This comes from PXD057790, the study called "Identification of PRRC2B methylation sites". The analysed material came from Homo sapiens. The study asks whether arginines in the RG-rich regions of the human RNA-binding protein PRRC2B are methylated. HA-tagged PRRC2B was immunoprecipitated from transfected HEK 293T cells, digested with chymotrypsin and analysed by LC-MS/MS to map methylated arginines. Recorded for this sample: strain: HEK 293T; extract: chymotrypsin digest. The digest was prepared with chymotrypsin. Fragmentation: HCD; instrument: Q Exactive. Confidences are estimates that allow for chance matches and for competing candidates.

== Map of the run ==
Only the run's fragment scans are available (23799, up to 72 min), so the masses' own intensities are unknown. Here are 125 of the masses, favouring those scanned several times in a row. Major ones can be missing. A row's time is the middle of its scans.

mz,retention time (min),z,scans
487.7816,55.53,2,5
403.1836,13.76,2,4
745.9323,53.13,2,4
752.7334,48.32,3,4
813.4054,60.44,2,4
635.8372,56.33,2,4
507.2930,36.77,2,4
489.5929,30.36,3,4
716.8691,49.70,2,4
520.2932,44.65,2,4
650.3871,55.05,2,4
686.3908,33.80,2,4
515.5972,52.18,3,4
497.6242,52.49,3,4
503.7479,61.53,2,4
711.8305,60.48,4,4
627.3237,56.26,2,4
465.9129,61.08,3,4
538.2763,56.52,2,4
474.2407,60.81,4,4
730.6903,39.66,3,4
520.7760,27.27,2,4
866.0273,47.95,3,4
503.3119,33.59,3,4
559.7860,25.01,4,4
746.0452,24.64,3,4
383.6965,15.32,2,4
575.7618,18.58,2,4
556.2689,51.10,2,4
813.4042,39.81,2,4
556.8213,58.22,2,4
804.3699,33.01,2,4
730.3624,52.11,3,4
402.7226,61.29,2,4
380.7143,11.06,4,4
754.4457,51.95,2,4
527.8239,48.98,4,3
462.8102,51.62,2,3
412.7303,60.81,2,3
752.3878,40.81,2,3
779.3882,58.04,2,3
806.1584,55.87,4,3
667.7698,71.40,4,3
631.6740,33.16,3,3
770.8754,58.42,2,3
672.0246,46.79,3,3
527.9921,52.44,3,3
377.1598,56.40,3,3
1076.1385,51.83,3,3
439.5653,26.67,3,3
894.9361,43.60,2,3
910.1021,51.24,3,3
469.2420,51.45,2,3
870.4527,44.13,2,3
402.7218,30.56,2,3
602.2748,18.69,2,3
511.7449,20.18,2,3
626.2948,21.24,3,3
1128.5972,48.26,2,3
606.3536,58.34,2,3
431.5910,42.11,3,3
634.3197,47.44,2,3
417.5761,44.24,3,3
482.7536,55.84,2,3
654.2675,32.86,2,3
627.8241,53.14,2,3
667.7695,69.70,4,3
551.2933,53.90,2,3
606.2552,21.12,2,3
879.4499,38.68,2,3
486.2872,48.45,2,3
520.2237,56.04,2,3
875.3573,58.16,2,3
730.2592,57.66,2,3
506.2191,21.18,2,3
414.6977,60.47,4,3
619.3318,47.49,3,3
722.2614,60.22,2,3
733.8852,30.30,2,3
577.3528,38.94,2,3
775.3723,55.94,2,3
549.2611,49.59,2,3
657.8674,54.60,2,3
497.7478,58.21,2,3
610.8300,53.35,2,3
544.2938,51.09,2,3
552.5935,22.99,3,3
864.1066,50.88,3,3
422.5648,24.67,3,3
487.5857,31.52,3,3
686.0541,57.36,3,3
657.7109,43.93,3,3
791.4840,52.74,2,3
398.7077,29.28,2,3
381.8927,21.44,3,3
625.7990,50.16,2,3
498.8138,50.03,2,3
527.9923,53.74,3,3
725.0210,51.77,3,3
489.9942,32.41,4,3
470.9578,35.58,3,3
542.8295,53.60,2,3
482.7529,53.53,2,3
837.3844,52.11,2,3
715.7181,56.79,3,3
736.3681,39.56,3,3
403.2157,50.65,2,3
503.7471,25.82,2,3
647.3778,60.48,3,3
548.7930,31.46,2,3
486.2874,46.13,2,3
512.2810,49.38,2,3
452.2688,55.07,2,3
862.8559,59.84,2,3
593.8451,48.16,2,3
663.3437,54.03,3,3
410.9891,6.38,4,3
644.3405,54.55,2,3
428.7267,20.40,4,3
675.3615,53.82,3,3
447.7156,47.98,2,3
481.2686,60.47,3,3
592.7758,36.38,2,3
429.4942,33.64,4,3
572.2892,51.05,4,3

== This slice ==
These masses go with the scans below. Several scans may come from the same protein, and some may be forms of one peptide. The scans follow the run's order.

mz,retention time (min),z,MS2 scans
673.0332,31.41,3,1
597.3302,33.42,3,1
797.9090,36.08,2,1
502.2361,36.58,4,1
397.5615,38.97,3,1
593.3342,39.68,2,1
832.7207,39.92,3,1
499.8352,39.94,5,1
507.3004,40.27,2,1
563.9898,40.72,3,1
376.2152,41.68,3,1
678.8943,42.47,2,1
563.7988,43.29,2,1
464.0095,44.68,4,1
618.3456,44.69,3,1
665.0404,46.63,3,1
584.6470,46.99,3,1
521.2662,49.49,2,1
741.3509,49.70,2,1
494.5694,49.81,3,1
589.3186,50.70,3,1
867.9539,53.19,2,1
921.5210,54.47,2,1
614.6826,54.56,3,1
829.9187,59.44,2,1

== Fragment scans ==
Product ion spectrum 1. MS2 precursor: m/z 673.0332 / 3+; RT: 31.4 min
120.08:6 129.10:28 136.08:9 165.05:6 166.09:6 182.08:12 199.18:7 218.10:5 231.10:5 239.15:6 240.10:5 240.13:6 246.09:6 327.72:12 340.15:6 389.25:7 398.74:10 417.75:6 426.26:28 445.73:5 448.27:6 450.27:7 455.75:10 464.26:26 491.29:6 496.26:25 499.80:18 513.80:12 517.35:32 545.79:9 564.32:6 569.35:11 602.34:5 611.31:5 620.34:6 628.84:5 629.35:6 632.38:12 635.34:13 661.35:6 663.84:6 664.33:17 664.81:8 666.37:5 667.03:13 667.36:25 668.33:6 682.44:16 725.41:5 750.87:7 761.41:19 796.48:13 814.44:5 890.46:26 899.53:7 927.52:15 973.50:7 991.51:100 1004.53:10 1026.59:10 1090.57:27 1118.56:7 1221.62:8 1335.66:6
Ion assignments: y3+ = 389.25 | y4+ = 517.35 | y5+ = 632.38 | y6+ = 761.41 | y7+ = 890.46 | y7++ = 445.73 | y8+ = 991.51 | y8++ = 496.26 | y9+ = 1090.57 | y9++ = 545.79 | y10+ = 1221.62 | y10++ = 611.31 | y11+ = 1335.66 | y11++ = 668.33 | b6+ = 569.35 | b7+ = 682.44 | b8+ = 796.48 | b8++ = 398.74 | b9+ = 927.52 | b9++ = 464.26 | b10+ = 1026.59 | b10++ = 513.80 | b11++ = 564.32 | b12++ = 628.84 | b14++ = 750.87 | y8-H2O+ = 973.50 | b9-NH3++ = 455.75 | a9+ = 899.53 | p-H2O+++ = 667.03 | p-NH3+++ = 667.36 | int(NM-CO) = 218.10 | int(TE) = 231.10 | int(NM) = 246.09 | b12++ iso1 = 629.35
Candidate peptides:
1. GRKGVAINMVTEEDKRTL (confidence 99%)

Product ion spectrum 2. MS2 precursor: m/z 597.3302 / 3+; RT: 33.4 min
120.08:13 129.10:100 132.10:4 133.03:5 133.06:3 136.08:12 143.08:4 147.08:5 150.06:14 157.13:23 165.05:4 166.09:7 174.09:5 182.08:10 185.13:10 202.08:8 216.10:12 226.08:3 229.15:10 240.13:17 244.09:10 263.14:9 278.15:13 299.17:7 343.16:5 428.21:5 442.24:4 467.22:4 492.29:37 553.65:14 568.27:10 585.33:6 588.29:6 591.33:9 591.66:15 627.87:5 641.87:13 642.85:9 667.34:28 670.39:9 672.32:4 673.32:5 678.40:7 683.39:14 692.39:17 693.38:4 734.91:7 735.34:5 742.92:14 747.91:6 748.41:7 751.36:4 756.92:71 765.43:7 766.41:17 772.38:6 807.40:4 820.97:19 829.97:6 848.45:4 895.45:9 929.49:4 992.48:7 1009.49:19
Ion assignments: y1+ = 150.06 | y2+ = 278.15 | y6+ = 807.40 | b8++ = 492.29 | b9++ = 585.33 | b10++ = 641.87 | b11++ = 692.39 | b12++ = 756.92 | b13++ = 820.97 | b11-H2O++ = 683.39 | b12-H2O++ = 747.91 | b12-NH3++ = 748.41 | p-H2O+++ = 591.33 | p-NH3+++ = 591.66
Candidate peptides:
1. INTRRKVDWLTEKM (confidence 55%)
2. LNTRRKVDWLTEKM (confidence 35%)
The I/L forms fit the peaks equally well.

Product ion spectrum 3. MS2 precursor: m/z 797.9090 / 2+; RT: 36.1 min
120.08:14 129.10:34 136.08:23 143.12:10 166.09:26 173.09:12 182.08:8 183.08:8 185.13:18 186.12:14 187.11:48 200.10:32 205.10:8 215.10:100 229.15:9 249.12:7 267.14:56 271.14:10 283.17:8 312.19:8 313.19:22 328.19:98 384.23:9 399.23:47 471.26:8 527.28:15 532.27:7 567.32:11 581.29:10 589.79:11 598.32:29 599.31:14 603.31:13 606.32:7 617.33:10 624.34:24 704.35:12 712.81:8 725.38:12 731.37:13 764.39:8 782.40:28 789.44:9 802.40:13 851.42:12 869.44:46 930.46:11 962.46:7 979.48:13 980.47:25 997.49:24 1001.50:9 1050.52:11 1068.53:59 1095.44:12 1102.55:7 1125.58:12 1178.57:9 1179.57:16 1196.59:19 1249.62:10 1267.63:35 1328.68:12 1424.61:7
Ion assignments: y1+ = 166.09 | y2+ = 267.14 | y5+ = 567.32 | y6+ = 624.34 | y7+ = 725.38 | y8+ = 782.40 | y9+ = 869.44 | y10+ = 997.49 | y11+ = 1068.53 | y12+ = 1196.59 | y13+ = 1267.63 | b2+ = 215.10 | b3+ = 328.19 | b4+ = 399.23 | b5+ = 527.28 | b6+ = 598.32 | b14+ = 1328.68 | y2-H2O+ = 249.12 | y6-H2O+ = 606.32 | y8-H2O+ = 764.39 | y9-H2O+ = 851.42 | y10-H2O+ = 979.48 | y10-NH3+ = 980.47 | y11-H2O+ = 1050.52 | y12-H2O+ = 1178.57 | y12-NH3+ = 1179.57 | y12-H2O++ = 589.79 | y13-H2O+ = 1249.62 | b6-NH3+ = 581.29 | a2+ = 187.11 | int(TA) = 173.09 | int(IA) = 185.13 | int(GK) = 186.12 | int(AQ) = 200.10 | int(AQA) = 271.14 | int(IAQ) = 313.19 | int(IAQA) = 384.23 | immonium F = 120.08
Candidate peptides:
1. DVIAQAQSGTGKTATF (confidence 99%)

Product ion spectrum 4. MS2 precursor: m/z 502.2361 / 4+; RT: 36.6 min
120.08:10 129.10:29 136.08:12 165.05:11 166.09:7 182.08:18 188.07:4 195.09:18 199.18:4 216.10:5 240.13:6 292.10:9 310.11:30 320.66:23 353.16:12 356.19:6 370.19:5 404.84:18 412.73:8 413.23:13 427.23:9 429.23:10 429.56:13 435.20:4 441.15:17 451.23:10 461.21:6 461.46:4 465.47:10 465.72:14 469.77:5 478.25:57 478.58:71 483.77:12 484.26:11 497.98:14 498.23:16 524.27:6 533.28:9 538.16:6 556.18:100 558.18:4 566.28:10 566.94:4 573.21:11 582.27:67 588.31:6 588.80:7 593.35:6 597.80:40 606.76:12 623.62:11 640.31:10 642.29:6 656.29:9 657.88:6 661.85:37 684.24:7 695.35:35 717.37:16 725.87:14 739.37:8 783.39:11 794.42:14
Ion assignments: y1+ = 166.09 | y3+ = 451.23 | y4+ = 582.27 | y5+ = 695.35 | y6+ = 794.42 | y8++ = 533.28 | y9++ = 597.80 | y10++ = 661.85 | y11++ = 725.87 | y11+++ = 484.26 | y12++ = 783.39 | y13+++ = 566.28 | y15+++ = 623.62 | b2+ = 195.09 | b3+ = 310.11 | b4+ = 441.15 | b5+ = 556.18 | b6+ = 684.24 | b10++ = 606.76 | b10+++ = 404.84 | b11++ = 656.29 | y8-H2O++ = 524.27 | y9-H2O++ = 588.80 | y11-NH3++ = 717.37 | b3-H2O+ = 292.10 | p-NH3++++ = 497.98 | immonium F = 120.08 | p-NH3++++ iso1 = 498.23
Candidate peptides:
1. HGDMDQKERDVIMREF (confidence 99%)

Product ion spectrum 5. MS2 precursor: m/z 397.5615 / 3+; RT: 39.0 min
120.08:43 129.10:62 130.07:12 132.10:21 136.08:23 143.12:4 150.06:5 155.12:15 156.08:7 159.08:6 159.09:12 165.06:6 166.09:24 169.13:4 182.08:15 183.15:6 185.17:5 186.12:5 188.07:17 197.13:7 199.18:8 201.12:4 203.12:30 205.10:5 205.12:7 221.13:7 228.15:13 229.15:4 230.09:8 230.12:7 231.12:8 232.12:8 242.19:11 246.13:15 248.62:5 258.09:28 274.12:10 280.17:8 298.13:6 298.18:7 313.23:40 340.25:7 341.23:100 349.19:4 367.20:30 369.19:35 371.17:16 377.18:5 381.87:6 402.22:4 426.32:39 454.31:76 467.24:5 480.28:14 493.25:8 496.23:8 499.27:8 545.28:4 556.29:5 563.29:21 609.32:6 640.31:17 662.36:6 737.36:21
Ion assignments: y1+ = 182.08 | y3+ = 367.20 | y4+ = 480.28 | y5+ = 640.31 | y6+ = 737.36 | y6++ = 369.19 | b2+ = 228.15 | b3+ = 341.23 | b4+ = 454.31 | y3-H2O+ = 349.19 | a3+ = 313.23 | a4+ = 426.32 | int(LPC[Carbamidomethyl]) = 371.17 | int(C[Carbamidomethyl]IK) = 402.22 | int(PC[Carbamidomethyl]IK) = 499.27 | int(PC[Carbamidomethyl]IKG) = 556.29 | immonium Y = 136.08
Candidate peptides:
1. RAILPC[Carbamidomethyl]IKGY (confidence 60%)
2. RAIIPC[Carbamidomethyl]IKGY (confidence 35%)
The I/L forms fit the peaks equally well.

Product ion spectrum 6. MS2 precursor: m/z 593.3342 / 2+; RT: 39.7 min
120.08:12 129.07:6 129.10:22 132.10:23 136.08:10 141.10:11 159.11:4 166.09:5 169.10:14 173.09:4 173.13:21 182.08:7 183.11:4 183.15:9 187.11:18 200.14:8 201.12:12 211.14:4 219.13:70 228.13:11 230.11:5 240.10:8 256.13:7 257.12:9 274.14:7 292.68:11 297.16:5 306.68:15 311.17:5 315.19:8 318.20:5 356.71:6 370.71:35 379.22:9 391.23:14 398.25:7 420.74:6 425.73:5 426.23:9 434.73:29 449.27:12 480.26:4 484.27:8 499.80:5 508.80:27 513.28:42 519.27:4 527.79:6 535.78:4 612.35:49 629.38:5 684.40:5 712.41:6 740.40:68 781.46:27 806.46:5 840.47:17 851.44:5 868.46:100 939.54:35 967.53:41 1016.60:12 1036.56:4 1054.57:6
Ion assignments: y1+ = 132.10 | y2+ = 219.13 | y3+ = 318.20 | b4+ = 398.25 | b5+ = 513.28 | b6+ = 612.35 | b6++ = 306.68 | b7+ = 740.40 | b7++ = 370.71 | b8+ = 868.46 | b8++ = 434.73 | b9+ = 967.53 | b9++ = 484.27 | b10+ = 1054.57 | b10++ = 527.79 | y2-H2O+ = 201.12 | b8-NH3+ = 851.44 | b8-H2O++ = 425.73 | b8-NH3++ = 426.23 | b10-H2O+ = 1036.56 | b10-NH3++ = 519.27 | a7+ = 712.41 | a8+ = 840.47 | a9+ = 939.54 | int(VS-CO) = 159.11 | int(VS-H2O) = 169.10 | int(VS) = 187.11 | int(VQ-CO) = 200.14 | int(VQ) = 228.13 | int(QQ) = 257.12
Candidate peptides:
1. ARGIDVQQVSL (confidence 99%)

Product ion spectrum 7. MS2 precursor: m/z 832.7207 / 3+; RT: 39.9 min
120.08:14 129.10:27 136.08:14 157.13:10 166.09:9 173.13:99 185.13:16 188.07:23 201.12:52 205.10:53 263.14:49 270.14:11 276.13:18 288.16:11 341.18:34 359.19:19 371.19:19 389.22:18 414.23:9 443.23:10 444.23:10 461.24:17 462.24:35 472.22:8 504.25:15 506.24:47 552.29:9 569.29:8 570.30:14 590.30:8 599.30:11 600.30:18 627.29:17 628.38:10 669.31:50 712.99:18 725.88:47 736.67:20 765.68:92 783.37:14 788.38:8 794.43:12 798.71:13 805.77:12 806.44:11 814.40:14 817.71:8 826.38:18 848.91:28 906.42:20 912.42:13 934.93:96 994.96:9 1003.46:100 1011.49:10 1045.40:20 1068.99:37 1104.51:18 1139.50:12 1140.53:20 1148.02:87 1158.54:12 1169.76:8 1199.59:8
Ion assignments: y1+ = 166.09 | y6+ = 794.43 | y11++ = 725.88 | y13++ = 848.91 | y14++ = 906.42 | y15++ = 934.93 | y16++ = 1003.46 | y17++ = 1068.99 | y18++ = 1104.51 | y18+++ = 736.67 | y19++ = 1148.02 | y19+++ = 765.68 | y20+++ = 798.71 | b2+ = 201.12 | b3+ = 288.16 | b4+ = 359.19 | b6+ = 627.29 | b10+ = 1045.40 | y16-NH3++ = 994.96 | y19-NH3++ = 1139.50 | b3-H2O+ = 270.14 | b4-H2O+ = 341.18 | b5-H2O+ = 472.22 | a2+ = 173.13 | a6+ = 599.30 | p-H2O+++ = 826.38 | immonium F = 120.08 | a6+ iso1 = 600.30
Candidate peptides:
1. TVSAMHGDMDQKERDVIMREF selected as M+1 (confidence 99%)

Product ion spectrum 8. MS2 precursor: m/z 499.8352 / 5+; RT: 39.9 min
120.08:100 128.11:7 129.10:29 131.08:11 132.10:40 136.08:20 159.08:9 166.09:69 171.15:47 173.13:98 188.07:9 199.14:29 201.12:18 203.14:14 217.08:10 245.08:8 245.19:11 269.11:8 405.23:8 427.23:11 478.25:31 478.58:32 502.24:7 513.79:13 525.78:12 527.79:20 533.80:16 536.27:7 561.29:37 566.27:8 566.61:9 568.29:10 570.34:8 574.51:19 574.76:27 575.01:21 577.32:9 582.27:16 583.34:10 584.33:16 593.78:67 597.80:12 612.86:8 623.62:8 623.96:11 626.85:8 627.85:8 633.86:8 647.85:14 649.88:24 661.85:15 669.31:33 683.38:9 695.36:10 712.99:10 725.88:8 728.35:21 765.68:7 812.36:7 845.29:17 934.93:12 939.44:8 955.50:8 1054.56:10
Compared with scan 4, the neutral mass is about 489.22 Da heavier. Recurring here: that scan's y1+, y4+, y5+, y9++, y10++, y11++, y13+++ and y15+++.
Ion assignments: y1+ = 166.09 | y4+ = 582.27 | y5+ = 695.36 | y9++ = 597.80 | y10++ = 661.85 | y11++ = 725.88 | y13+++ = 566.27 | y15++ = 934.93 | y15+++ = 623.62 | y16+++ = 669.31 | y17+++ = 712.99 | y19+++ = 765.68 | b2+ = 201.12 | a2+ = 173.13 | immonium F = 120.08 | y13+++ iso1 = 566.61 | y15+++ iso1 = 623.96
Candidate peptides:
1. TVSAMHGDMDQKERDVIMREF (confidence 99%)

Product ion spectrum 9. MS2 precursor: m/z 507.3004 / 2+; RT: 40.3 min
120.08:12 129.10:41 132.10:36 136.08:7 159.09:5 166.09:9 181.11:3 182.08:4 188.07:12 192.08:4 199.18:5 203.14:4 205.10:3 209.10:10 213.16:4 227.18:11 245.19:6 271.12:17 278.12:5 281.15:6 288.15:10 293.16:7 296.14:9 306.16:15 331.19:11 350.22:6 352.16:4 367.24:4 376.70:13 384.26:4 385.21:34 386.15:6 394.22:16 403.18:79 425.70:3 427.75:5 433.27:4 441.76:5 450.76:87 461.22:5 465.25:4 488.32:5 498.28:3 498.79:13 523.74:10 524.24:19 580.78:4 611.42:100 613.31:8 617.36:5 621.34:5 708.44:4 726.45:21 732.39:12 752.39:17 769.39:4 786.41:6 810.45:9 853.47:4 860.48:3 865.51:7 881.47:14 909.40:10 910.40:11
Ion assignments: y1+ = 132.10 | y2+ = 245.19 | y5+ = 611.42 | y6+ = 726.45 | b2+ = 288.15 | b3+ = 403.18 | b5+ = 613.31 | b6++ = 385.21 | y2-H2O+ = 227.18 | y3-NH3+ = 384.26 | y6-H2O+ = 708.44 | y7-NH3++ = 433.27 | b2-NH3+ = 271.12 | b3-NH3+ = 386.15 | b6-NH3+ = 752.39 | b6-NH3++ = 376.70 | p-NH3++ = 498.79 | int(PIR) = 367.24
Candidate peptides:
1. MRDPIRIL (confidence 99%)

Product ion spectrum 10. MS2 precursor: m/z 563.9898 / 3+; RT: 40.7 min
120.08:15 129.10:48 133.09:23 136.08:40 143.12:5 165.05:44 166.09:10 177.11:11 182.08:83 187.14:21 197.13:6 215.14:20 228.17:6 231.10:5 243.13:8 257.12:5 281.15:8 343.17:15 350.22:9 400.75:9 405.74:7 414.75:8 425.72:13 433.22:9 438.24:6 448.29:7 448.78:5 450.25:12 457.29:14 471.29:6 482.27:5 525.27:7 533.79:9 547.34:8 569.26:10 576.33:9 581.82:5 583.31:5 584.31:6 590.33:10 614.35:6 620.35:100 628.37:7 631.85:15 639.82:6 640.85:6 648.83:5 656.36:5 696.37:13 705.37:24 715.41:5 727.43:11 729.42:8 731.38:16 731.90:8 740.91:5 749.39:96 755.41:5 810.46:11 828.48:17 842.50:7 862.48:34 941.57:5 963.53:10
Ion assignments: y1+ = 166.09 | y3+ = 450.25 | y5+ = 620.35 | y6+ = 749.39 | y7+ = 862.48 | y8+ = 963.53 | y8++ = 482.27 | y12++ = 731.90 | b2+ = 228.17 | b5+ = 614.35 | b6+ = 727.43 | b7+ = 828.48 | b7++ = 414.75 | b8+ = 941.57 | b8++ = 471.29 | y3-NH3+ = 433.22 | y6-H2O+ = 731.38 | b7-H2O++ = 405.74 | int(LT-CO) = 187.14 | int(LT-H2O) = 197.13 | int(LT) = 215.14 | int(EL) = 243.13 | immonium F = 120.08
Candidate peptides:
1. VKKEELTLEGIRQF (confidence 99%)

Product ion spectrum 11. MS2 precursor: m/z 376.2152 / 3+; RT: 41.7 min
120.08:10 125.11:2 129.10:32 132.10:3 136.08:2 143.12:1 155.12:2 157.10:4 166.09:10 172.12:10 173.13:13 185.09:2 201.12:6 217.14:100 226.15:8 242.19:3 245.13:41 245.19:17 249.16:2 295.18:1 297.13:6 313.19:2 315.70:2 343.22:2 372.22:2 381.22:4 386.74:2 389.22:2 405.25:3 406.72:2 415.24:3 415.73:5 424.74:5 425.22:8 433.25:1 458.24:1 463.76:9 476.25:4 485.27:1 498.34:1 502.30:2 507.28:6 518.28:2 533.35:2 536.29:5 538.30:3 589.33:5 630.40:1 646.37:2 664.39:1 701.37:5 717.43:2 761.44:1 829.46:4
Ion assignments: y1+ = 166.09 | y2+ = 297.13 | y3+ = 425.22 | y4+ = 538.30 | y5+ = 701.37 | y6+ = 829.46 | y6++ = 415.24 | y7++ = 463.76 | y8++ = 507.28 | b2+ = 201.12 | b5+ = 589.33 | y6-NH3++ = 406.72 | a2+ = 173.13 | int(SPK-H2O) = 295.18 | int(SPK) = 313.19 | int(PKY) = 389.22 | int(KYI) = 405.25 | int(SPKY) = 476.25 | int(PKYI) = 502.30 | int(KYIK) = 533.35 | int(YIKM) = 536.29 | int(PKYIK) = 630.40 | int(PKYIKM) = 761.44 | immonium F = 120.08 | immonium Y = 136.08
Candidate peptides:
1. LSPKYIKMF (confidence 99%)

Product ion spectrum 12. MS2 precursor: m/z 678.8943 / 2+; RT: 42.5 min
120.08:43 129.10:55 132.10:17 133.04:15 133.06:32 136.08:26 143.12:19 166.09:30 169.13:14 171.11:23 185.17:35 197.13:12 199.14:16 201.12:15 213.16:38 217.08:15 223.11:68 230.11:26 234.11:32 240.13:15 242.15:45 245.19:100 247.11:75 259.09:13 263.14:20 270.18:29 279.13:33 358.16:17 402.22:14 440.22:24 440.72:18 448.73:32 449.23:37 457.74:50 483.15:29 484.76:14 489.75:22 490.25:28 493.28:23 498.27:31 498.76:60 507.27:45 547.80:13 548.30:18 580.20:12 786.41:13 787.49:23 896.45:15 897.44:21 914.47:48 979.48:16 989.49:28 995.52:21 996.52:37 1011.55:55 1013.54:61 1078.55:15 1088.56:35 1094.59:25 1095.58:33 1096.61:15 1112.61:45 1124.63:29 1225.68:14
Ion assignments: y1+ = 132.10 | y2+ = 245.19 | b7+ = 786.41 | b8+ = 914.47 | b8++ = 457.74 | b9+ = 1013.54 | b9++ = 507.27 | b10+ = 1112.61 | b11+ = 1225.68 | b2-NH3+ = 240.13 | b8-H2O+ = 896.45 | b8-NH3+ = 897.44 | b8-H2O++ = 448.73 | b8-NH3++ = 449.23 | b9-H2O+ = 995.52 | b9-H2O++ = 498.27 | b9-NH3++ = 498.76 | b10-H2O+ = 1094.59 | b10-NH3+ = 1095.58 | b10-H2O++ = 547.80 | b10-NH3++ = 548.30
Candidate peptides:
1. QKLNSNTQVVLL (confidence 90%)

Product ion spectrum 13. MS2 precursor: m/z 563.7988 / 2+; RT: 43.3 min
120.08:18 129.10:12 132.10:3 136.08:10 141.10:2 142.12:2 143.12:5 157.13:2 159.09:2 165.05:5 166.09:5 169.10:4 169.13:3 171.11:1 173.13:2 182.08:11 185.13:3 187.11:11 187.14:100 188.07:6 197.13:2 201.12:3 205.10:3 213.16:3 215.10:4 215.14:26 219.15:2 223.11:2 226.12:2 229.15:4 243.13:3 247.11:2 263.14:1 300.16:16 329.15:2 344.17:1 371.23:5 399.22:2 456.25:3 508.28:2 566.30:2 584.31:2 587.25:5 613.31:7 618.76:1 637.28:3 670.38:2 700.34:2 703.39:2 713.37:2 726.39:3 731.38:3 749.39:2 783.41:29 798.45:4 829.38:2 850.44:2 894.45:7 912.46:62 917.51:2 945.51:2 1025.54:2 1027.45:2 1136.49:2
Ion assignments: y1+ = 182.08 | y2+ = 329.15 | y4+ = 613.31 | y5+ = 726.39 | y6+ = 783.41 | y7+ = 912.46 | y8+ = 1025.54 | b2+ = 215.14 | b6+ = 670.38 | b7+ = 798.45 | b8+ = 945.51 | y7-H2O+ = 894.45 | b2-H2O+ = 197.13 | a2+ = 187.14 | a8+ = 917.51 | int(GI-CO) = 143.12 | int(GI) = 171.11 | int(LE) = 243.13 | int(LEG) = 300.16 | int(EGIR) = 456.25 | immonium F = 120.08 | immonium Y = 136.08
Candidate peptides:
1. TLEGIRQFY (confidence 99%)

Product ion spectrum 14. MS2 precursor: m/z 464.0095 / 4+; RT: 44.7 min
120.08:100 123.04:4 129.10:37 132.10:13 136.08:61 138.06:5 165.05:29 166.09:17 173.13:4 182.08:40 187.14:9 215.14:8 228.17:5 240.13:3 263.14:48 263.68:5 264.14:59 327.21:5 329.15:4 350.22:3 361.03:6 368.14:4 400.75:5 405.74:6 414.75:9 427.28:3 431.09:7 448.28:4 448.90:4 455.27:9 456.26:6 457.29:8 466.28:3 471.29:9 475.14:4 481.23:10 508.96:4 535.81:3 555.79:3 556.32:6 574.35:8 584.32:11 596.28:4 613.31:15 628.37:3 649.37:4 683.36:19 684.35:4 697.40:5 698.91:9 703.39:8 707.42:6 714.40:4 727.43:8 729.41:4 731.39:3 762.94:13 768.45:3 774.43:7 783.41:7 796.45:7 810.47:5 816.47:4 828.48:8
Relative to scan 10, the neutral mass is about 163.06 Da heavier. Recurring here: that scan's b2+, b6+, b7+, b7++ and b8++. Moved by the same mass: scan 10's y1+ to 329.15 (y2+ here), y3+ to 613.31 (y4+ here), y5+ to 783.41 (y6+ here).
Ion assignments: y1+ = 182.08 | y2+ = 329.15 | y4+ = 613.31 | y6+ = 783.41 | b2+ = 228.17 | b6+ = 727.43 | b7+ = 828.48 | b7++ = 414.75 | b8++ = 471.29 | b9++ = 535.81 | b12++ = 698.91 | b12+++ = 466.28 | b13++ = 762.94 | b13+++ = 508.96 | y4-NH3+ = 596.28 | b7-H2O+ = 810.47 | b7-H2O++ = 405.74 | int(LT-CO) = 187.14 | int(LT) = 215.14 | int(GIR) = 327.21 | int(GIRQ) = 455.27 | immonium F = 120.08 | immonium Y = 136.08
Candidate peptides:
1. VKKEELTLEGIRQFY (confidence 98%)

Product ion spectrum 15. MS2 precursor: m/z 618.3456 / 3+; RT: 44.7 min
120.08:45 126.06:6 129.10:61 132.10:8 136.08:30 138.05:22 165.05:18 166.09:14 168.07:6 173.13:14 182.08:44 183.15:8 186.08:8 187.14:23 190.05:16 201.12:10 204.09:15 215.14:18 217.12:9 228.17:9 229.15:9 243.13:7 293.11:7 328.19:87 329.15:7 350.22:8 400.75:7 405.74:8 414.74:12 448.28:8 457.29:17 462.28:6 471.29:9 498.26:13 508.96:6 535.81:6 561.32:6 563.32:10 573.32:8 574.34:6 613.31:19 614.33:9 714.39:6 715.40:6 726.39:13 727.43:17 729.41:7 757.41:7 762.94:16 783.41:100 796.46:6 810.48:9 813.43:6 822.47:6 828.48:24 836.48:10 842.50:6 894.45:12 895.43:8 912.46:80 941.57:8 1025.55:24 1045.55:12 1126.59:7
Same neutral mass as scan 14, in a different charge state and at about the same time. The peaks in common include scan 14's b7++, b8++, b9++, b13++, y1+, y2+, y4+ and y6+.
Ion assignments: y1+ = 182.08 | y2+ = 329.15 | y4+ = 613.31 | y5+ = 726.39 | y6+ = 783.41 | y7+ = 912.46 | y8+ = 1025.55 | y9+ = 1126.59 | y13++ = 813.43 | b2+ = 228.17 | b6+ = 727.43 | b7+ = 828.48 | b7++ = 414.74 | b8+ = 941.57 | b8++ = 471.29 | b9++ = 535.81 | b13++ = 762.94 | b14++ = 836.48 | y7-H2O+ = 894.45 | y7-NH3+ = 895.43 | b7-H2O+ = 810.48 | b7-H2O++ = 405.74 | b8-H2O++ = 462.28 | int(LT-CO) = 187.14 | int(LT) = 215.14 | int(EL) = 243.13 | immonium F = 120.08 | immonium Y = 136.08
Candidate peptides:
1. VKKEELTLEGIRQFY (confidence 98%)

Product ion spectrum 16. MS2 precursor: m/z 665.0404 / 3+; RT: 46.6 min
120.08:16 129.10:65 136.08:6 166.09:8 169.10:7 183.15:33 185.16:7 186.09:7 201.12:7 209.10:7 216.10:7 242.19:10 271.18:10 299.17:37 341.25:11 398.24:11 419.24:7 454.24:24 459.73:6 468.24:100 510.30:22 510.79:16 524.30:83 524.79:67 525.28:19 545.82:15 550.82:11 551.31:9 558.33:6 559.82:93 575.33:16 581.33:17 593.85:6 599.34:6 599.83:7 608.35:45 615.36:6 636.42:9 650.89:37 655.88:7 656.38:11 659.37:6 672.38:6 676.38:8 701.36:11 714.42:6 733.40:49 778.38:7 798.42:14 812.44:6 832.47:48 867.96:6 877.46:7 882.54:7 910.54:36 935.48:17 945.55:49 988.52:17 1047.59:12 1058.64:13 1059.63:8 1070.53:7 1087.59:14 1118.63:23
Ion assignments: y1+ = 166.09 | y5+ = 575.33 | y6+ = 676.38 | y7+ = 733.40 | y8+ = 832.47 | y9+ = 945.55 | y10+ = 1058.64 | y15++ = 812.44 | b2+ = 242.19 | b6+ = 701.36 | b7+ = 798.42 | b8+ = 935.48 | b8++ = 468.24 | b10++ = 581.33 | b12++ = 659.37 | y16-NH3++ = 867.96 | b8-NH3++ = 459.73 | int(APHI) = 419.24 | immonium F = 120.08
Candidate peptides:
1. KLQMEAPHIIVGTPGRVF (confidence 99%)

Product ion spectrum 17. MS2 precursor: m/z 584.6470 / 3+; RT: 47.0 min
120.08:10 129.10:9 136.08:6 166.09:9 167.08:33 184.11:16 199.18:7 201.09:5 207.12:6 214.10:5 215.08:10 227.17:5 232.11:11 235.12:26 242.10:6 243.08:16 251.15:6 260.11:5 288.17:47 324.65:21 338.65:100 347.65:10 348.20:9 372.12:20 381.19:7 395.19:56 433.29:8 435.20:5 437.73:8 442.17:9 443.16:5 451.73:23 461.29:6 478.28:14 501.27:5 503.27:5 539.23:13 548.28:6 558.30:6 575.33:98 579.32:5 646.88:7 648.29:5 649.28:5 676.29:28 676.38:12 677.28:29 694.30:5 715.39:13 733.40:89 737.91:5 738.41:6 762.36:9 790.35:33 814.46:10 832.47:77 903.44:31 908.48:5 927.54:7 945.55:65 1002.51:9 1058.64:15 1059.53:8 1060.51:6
Compared with scan 16, this peptide measures about 241.18 Da lighter. Shared peaks include that scan's y1+, y5+, y6+, y7+, y8+, y9+ and y10+. Moved by the same mass, divided by the ion's charge: that scan's b8+ to 694.30 (b6+ here), b8++ to 347.65 (b6++ here).
Ion assignments: y1+ = 166.09 | y4+ = 478.28 | y5+ = 575.33 | y5++ = 288.17 | y6+ = 676.38 | y7+ = 733.40 | y8+ = 832.47 | y9+ = 945.55 | y10+ = 1058.64 | y12++ = 646.88 | b2+ = 260.11 | b6+ = 694.30 | b6++ = 347.65 | y5-NH3+ = 558.30 | y7-H2O+ = 715.39 | y8-H2O+ = 814.46 | y9-H2O+ = 927.54 | y14-H2O++ = 737.91 | b2-H2O+ = 242.10 | b2-NH3+ = 243.08 | b3-NH3+ = 372.12 | b4-H2O+ = 442.17 | b4-NH3+ = 443.16 | b5-H2O+ = 539.23 | b6-H2O+ = 676.29 | b6-NH3+ = 677.28 | b6-H2O++ = 338.65 | b7-NH3+ = 790.35 | b7-H2O++ = 395.19 | b8-NH3+ = 903.44 | b8-H2O++ = 451.73 | b9-NH3+ = 1002.51 | b9-H2O++ = 501.27 | b10-NH3+ = 1059.53 | a2+ = 232.11 | int(II-CO) = 199.18 | int(EA) = 201.09 | int(PH-CO) = 207.12 | int(II) = 227.17 | int(PH) = 235.12 | int(HI) = 251.15 | int(PHI) = 348.20 | int(EAPH) = 435.20 | int(PHII) = 461.29 | immonium F = 120.08 | y14-H2O++ iso1 = 738.41
Candidate peptides:
1. QMEAPHIIVGTPGRVF (confidence 99%)

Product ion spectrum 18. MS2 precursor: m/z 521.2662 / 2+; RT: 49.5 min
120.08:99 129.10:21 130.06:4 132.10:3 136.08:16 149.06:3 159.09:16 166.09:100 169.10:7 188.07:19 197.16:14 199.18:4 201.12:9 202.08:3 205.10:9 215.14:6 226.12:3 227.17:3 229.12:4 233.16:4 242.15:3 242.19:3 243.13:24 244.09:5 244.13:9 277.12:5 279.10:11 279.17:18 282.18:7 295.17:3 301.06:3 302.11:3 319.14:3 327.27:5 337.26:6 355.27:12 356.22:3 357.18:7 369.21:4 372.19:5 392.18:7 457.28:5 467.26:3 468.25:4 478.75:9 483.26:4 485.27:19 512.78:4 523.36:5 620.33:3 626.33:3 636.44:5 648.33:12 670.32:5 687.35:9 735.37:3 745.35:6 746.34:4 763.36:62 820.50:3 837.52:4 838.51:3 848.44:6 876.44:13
Ion assignments: y1+ = 166.09 | y2+ = 279.17 | b2+ = 244.13 | b3+ = 372.19 | b4+ = 485.27 | b5+ = 648.33 | b6+ = 763.36 | b7+ = 876.44 | b2-H2O+ = 226.12 | b4-H2O+ = 467.26 | b4-NH3+ = 468.25 | b6-H2O+ = 745.35 | b6-NH3+ = 746.34 | a7+ = 848.44 | int(DI-CO) = 201.12 | int(DI) = 229.12 | int(QI) = 242.15 | int(DQ) = 244.09 | int(YD) = 279.10 | int(DQI) = 357.18 | int(IYD) = 392.18 | immonium F = 120.08 | immonium Y = 136.08
Candidate peptides:
1. KDQIYDIF (confidence 95%)

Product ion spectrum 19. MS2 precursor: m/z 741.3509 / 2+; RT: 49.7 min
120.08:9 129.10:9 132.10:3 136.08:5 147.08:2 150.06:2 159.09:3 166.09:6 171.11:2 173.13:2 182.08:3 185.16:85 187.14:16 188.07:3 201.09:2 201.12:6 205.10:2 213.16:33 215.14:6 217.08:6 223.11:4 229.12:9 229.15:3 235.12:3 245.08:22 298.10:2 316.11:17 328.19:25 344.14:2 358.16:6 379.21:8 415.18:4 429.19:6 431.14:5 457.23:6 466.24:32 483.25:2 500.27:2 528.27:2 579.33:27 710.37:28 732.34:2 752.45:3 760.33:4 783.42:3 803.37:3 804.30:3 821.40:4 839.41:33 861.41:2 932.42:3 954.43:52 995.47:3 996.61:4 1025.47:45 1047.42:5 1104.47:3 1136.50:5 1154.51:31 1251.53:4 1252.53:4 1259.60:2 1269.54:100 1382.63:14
Ion assignments: y1+ = 166.09 | y2+ = 223.11 | y3+ = 379.21 | y4+ = 466.24 | y5+ = 579.33 | y6+ = 710.37 | y7+ = 839.41 | y8+ = 954.43 | y9+ = 1025.47 | y10+ = 1154.51 | y11+ = 1269.54 | y12+ = 1382.63 | b2+ = 213.16 | b3+ = 328.19 | b4+ = 457.23 | b5+ = 528.27 | b11+ = 1259.60 | y2-H2O+ = 205.10 | y7-H2O+ = 821.40 | y10-H2O+ = 1136.50 | y11-H2O+ = 1251.53 | a2+ = 185.16 | a5+ = 500.27 | p-H2O++ = 732.34 | int(LS-CO) = 173.13 | int(EA) = 201.09 | int(LS) = 201.12 | int(DE-CO) = 217.08 | int(LD) = 229.12 | int(DE) = 245.08 | int(DEA-H2O) = 298.10 | int(DEA) = 316.11 | int(LDE) = 358.16 | int(DEAD) = 431.14 | immonium F = 120.08 | y11-H2O+ iso1 = 1252.53
Candidate peptides:
1. VLDEADEMLSRGF (confidence 99%)

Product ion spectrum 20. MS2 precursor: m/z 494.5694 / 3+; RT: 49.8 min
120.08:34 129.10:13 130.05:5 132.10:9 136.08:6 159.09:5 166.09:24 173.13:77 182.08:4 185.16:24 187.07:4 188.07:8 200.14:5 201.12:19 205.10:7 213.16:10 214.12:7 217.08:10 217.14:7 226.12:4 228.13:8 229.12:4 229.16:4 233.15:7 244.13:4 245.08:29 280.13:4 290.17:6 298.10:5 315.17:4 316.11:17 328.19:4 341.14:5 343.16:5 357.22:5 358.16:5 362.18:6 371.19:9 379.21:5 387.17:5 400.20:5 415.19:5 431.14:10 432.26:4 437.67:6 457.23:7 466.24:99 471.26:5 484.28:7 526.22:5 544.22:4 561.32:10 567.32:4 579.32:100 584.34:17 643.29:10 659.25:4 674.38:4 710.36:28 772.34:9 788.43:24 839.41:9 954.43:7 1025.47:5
The same neutral mass as scan 19, at another charge and at about the same time. The peaks in common include scan 19's y1+, y3+, y4+, y5+, y6+, y7+, y8+ and y9+.
Ion assignments: y1+ = 166.09 | y3+ = 379.21 | y4+ = 466.24 | y5+ = 579.32 | y5++ = 290.17 | y6+ = 710.36 | y7+ = 839.41 | y8+ = 954.43 | y9+ = 1025.47 | b2+ = 213.16 | b3+ = 328.19 | b4+ = 457.23 | b6+ = 643.29 | b7+ = 772.34 | y2-H2O+ = 205.10 | y3-NH3+ = 362.18 | y5-H2O+ = 561.32 | a2+ = 185.16 | int(LS-CO) = 173.13 | int(AD) = 187.07 | int(LS) = 201.12 | int(DE-CO) = 217.08 | int(LD) = 229.12 | int(DE) = 245.08 | int(DEA-H2O) = 298.10 | int(DEA) = 316.11 | int(LDE) = 358.16 | int(DEAD) = 431.14 | immonium F = 120.08
Candidate peptides:
1. VLDEADEMLSRGF (confidence 99%)

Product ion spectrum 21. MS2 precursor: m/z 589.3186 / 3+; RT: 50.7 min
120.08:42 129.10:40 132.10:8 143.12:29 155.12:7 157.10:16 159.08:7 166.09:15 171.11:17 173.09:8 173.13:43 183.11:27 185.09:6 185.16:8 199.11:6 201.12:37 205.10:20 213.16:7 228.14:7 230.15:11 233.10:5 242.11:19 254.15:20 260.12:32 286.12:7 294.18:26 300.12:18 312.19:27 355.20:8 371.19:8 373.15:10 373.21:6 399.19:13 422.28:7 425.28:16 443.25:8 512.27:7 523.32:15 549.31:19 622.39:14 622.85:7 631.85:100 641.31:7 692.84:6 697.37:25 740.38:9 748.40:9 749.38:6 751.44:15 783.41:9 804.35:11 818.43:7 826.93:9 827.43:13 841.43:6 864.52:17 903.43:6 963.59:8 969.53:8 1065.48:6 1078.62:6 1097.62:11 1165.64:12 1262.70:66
Ion assignments: y1+ = 166.09 | y2+ = 294.18 | y3+ = 422.28 | y4+ = 523.32 | y5+ = 622.39 | y6+ = 751.44 | y7+ = 864.52 | y8+ = 963.59 | y9+ = 1078.62 | y10+ = 1165.64 | y11+ = 1262.70 | y11++ = 631.85 | y12++ = 697.37 | y14++ = 783.41 | y15++ = 826.93 | b2+ = 201.12 | b4+ = 373.21 | y11-H2O++ = 622.85 | b2-H2O+ = 183.11 | b3-H2O+ = 254.15 | b4-H2O+ = 355.20 | a2+ = 173.13 | int(PS-CO) = 157.10 | int(SA) = 159.08 | int(AT) = 173.09 | int(PS) = 185.09 | int(VL-CO) = 185.16 | int(TM-CO) = 205.10 | int(VL) = 213.16 | int(TK) = 230.15 | int(TM) = 233.10 | int(SAT-H2O) = 242.11 | int(SAT) = 260.12 | int(PSD) = 300.12 | int(PSDV) = 399.19 | int(LEVT) = 443.25 | int(PSDVL) = 512.27 | int(PSDVLE) = 641.31 | immonium F = 120.08 | y15++ iso1 = 827.43
Candidate peptides:
1. LSATMPSDVLEVTKKF (confidence 99%)

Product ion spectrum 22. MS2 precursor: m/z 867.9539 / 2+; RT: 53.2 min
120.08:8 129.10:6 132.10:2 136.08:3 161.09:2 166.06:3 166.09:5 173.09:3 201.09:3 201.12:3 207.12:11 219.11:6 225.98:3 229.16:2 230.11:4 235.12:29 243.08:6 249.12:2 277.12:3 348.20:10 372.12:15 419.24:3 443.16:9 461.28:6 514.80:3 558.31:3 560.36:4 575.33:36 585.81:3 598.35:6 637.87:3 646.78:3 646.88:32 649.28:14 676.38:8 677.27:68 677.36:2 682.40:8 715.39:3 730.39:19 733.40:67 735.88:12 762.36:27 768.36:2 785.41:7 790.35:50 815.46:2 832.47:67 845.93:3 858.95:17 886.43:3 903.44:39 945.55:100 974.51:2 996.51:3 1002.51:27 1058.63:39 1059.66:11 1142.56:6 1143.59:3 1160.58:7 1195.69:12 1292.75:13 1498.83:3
Compared with scan 17, the neutral mass is about 17.03 Da lighter. The peaks in common include that scan's y1+, y5+, y6+, y7+, y8+, y9+, y10+ and y12++. Moved by the same mass: scan 17's b2+ to 243.08, b6+ to 677.27.
Ion assignments: y1+ = 166.09 | y5+ = 575.33 | y6+ = 676.38 | y7+ = 733.40 | y8+ = 832.47 | y9+ = 945.55 | y10+ = 1058.63 | y11+ = 1195.69 | y11++ = 598.35 | y12+ = 1292.75 | y12++ = 646.88 | y13++ = 682.40 | b2+ = 243.08 | b3+ = 372.12 | b4+ = 443.16 | b6+ = 677.27 | b7+ = 790.35 | b8+ = 903.44 | b9+ = 1002.51 | b11+ = 1160.58 | b14++ = 735.88 | b15++ = 785.41 | y5-NH3+ = 558.31 | y7-H2O+ = 715.39 | y12-H2O++ = 637.87 | b11-H2O+ = 1142.56 | a6+ = 649.28 | a7+ = 762.36 | a9+ = 974.51 | p-H2O++ = 858.95 | int(EA-CO) = 173.09 | int(EA) = 201.09 | int(PH-CO) = 207.12 | int(PH) = 235.12 | int(PHI) = 348.20 | int(PHII) = 461.28 | int(PHIIV) = 560.36 | immonium F = 120.08
Candidate peptides:
1. [Gln->pyro-Glu]-QMEAPHIIVGTPGRVF (confidence 99%)

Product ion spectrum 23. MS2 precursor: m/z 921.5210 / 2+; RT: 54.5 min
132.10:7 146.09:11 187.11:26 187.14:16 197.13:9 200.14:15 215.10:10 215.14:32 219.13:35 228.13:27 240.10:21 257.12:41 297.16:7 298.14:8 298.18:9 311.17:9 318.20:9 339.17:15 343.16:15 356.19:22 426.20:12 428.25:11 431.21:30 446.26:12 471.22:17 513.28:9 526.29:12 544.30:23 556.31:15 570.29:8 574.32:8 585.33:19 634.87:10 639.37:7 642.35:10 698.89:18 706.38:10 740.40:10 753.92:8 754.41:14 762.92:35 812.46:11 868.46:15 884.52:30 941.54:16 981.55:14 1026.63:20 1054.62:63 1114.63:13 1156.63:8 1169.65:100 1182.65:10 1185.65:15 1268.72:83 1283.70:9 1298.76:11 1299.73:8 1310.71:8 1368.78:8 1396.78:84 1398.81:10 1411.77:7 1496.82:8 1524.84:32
Against scan 6, the neutral mass is about 656.37 Da heavier. The peaks in common include that scan's y1+, y2+ and y3+. Shifted by that mass, divided by the ion's charge: scan 6's b4+ to 1054.62 (b10+ here), b5+ to 1169.65 (b11+ here), b6+ to 1268.72 (b12+ here), b6++ to 634.87 (b12++ here), b7+ to 1396.78 (b13+ here).
Ion assignments: y1+ = 132.10 | y2+ = 219.13 | y3+ = 318.20 | y4+ = 446.26 | y5+ = 574.32 | y10+ = 1114.63 | y11+ = 1185.65 | b2+ = 215.14 | b4+ = 431.21 | b5+ = 544.30 | b8+ = 884.52 | b9+ = 941.54 | b10+ = 1054.62 | b11+ = 1169.65 | b11++ = 585.33 | b12+ = 1268.72 | b12++ = 634.87 | b13+ = 1396.78 | b13++ = 698.89 | b14+ = 1524.84 | b14++ = 762.92 | b15++ = 812.46 | y4-H2O+ = 428.25 | y5-H2O+ = 556.31 | b2-H2O+ = 197.13 | b3-H2O+ = 298.18 | b5-H2O+ = 526.29 | b6-H2O+ = 639.37 | b14-H2O++ = 753.92 | b14-NH3++ = 754.41 | a2+ = 187.14 | a10+ = 1026.63 | a13+ = 1368.78 | int(VS) = 187.11 | int(VQ-CO) = 200.14 | int(DV) = 215.10 | int(VQ) = 228.13 | int(QQ) = 257.12 | int(DVQ) = 343.16 | int(VQQ) = 356.19 | int(DVQQ) = 471.22
Candidate peptides:
1. ITTDLLARGIDVQQVSL (confidence 99%)

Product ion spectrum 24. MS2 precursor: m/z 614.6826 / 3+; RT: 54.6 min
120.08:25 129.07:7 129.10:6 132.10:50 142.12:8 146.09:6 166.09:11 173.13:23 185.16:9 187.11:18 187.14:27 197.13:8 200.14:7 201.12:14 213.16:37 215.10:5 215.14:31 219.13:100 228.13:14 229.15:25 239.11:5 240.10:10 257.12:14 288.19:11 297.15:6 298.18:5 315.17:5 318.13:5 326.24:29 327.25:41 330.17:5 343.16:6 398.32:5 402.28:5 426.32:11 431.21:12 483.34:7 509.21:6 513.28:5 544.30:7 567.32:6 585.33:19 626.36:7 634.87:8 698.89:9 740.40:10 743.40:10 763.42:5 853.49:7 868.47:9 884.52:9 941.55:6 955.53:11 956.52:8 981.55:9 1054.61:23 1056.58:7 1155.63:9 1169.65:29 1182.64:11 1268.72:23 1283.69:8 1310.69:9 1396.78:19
The same neutral mass as scan 23, at another charge and at about the same time. Shared peaks include that scan's b11+, b11++, b12+, b12++, b13+, b13++, y1+ and y2+.
Ion assignments: y1+ = 132.10 | y2+ = 219.13 | b2+ = 215.14 | b4+ = 431.21 | b5+ = 544.30 | b8+ = 884.52 | b9+ = 941.55 | b11+ = 1169.65 | b11++ = 585.33 | b12+ = 1268.72 | b12++ = 634.87 | b13+ = 1396.78 | b13++ = 698.89 | y2-H2O+ = 201.12 | b2-H2O+ = 197.13 | b3-H2O+ = 298.18 | a2+ = 187.14 | a3+ = 288.19 | int(VS) = 187.11 | int(VQ-CO) = 200.14 | int(DV) = 215.10 | int(VQ) = 228.13 | int(QQ) = 257.12 | int(QVS-H2O) = 297.15 | int(QVS) = 315.17 | int(TTD) = 318.13 | int(TDL) = 330.17 | int(DVQ) = 343.16
Candidate peptides:
1. ITTDLLARGIDVQQVSL (confidence 99%)

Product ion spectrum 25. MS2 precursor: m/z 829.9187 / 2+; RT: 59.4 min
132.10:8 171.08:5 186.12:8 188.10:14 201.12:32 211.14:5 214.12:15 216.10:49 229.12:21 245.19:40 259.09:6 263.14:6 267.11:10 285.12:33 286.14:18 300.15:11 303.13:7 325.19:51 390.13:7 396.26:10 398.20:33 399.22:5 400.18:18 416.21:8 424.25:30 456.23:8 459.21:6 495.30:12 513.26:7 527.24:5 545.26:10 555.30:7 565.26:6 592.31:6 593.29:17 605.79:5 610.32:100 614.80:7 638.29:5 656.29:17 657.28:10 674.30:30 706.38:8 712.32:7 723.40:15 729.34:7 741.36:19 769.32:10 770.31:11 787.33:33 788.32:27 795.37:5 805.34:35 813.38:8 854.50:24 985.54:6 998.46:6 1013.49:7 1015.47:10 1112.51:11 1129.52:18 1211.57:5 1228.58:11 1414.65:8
Ion assignments: y1+ = 132.10 | y2+ = 245.19 | y8+ = 854.50 | y9+ = 985.54 | b2+ = 216.10 | b3+ = 303.13 | b4+ = 416.21 | b5+ = 545.26 | b6+ = 674.30 | b7+ = 805.34 | b9+ = 1015.47 | b10+ = 1129.52 | b11+ = 1228.58 | b13+ = 1414.65 | b3-H2O+ = 285.12 | b4-H2O+ = 398.20 | b5-H2O+ = 527.24 | b6-H2O+ = 656.29 | b6-NH3+ = 657.28 | b7-H2O+ = 787.33 | b7-NH3+ = 788.32 | b9-NH3+ = 998.46 | b10-NH3+ = 1112.51 | b11-NH3+ = 1211.57 | a2+ = 188.10 | int(NV-CO) = 186.12 | int(SI) = 201.12 | int(PL) = 211.14 | int(NV) = 214.12 | int(DL) = 229.12 | int(EE) = 259.09 | int(VAD) = 286.14 | int(ADL) = 300.15 | int(PLN) = 325.19 | int(EEM) = 390.13 | int(VADL) = 399.22 | int(NVAD) = 400.18 | int(PLNV) = 424.25 | int(MPLN) = 456.23 | int(SIEE) = 459.21 | int(PLNVAD) = 610.32
Candidate peptides:
1. NTSIEEMPLNVADLI (confidence 99%)

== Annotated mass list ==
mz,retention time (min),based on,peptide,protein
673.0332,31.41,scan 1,GRKGVAINMVTEEDKRTL,EIF4A1
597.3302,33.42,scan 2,INTRRKVDWLTEKM (I or L uncertain),EIF4A1 (or a close relative)
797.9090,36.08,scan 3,DVIAQAQSGTGKTATF,EIF4A1 (or a close relative)
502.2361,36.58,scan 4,HGDMDQKERDVIMREF,EIF4A1 (or a close relative)
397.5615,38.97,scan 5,RAILPC[Carbamidomethyl]IKGY (I or L uncertain),EIF4A1 (or a close relative)
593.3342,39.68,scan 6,ARGIDVQQVSL,EIF4A1 (or a close relative)
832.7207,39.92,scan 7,TVSAMHGDMDQKERDVIMREF selected as M+1,EIF4A1
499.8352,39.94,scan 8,TVSAMHGDMDQKERDVIMREF,EIF4A1
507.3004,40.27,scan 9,MRDPIRIL,EIF4A1 (or a close relative)
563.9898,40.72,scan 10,VKKEELTLEGIRQF,EIF4A1
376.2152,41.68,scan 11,LSPKYIKMF,EIF4A1
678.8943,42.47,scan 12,QKLNSNTQVVLL,EIF4A1
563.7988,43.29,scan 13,TLEGIRQFY,EIF4A1
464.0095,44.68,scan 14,VKKEELTLEGIRQFY,EIF4A1
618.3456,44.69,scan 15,VKKEELTLEGIRQFY,EIF4A1
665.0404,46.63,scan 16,KLQMEAPHIIVGTPGRVF,EIF4A1
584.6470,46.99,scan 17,QMEAPHIIVGTPGRVF,EIF4A1
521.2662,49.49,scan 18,KDQIYDIF,EIF4A1
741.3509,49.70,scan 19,VLDEADEMLSRGF,EIF4A1 (or a close relative)
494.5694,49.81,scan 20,VLDEADEMLSRGF,EIF4A1 (or a close relative)
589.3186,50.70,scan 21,LSATMPSDVLEVTKKF,EIF4A1
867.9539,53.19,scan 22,[Gln->pyro-Glu]-QMEAPHIIVGTPGRVF,EIF4A1
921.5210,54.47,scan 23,ITTDLLARGIDVQQVSL,EIF4A1 (or a close relative)
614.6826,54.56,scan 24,ITTDLLARGIDVQQVSL,EIF4A1 (or a close relative)
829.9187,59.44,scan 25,NTSIEEMPLNVADLI,EIF4A1

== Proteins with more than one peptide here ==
- Scans 1, 2, 3, 4, 5, 6, 7, 8, 9, 10, 11, 12, 13, 14, 15, 16, 17, 18, 19, 20, 21, 22, 23, 24 and 25: 20 peptides of Eukaryotic initiation factor 4A-I (EIF4A1, P60842). These scans cover residues 61-86, 146-163, 171-250, 279-292, 298-318, 327-343, 367-384 and 392-406 of its 406 residues. 8 of the peptides could also come from a close relative.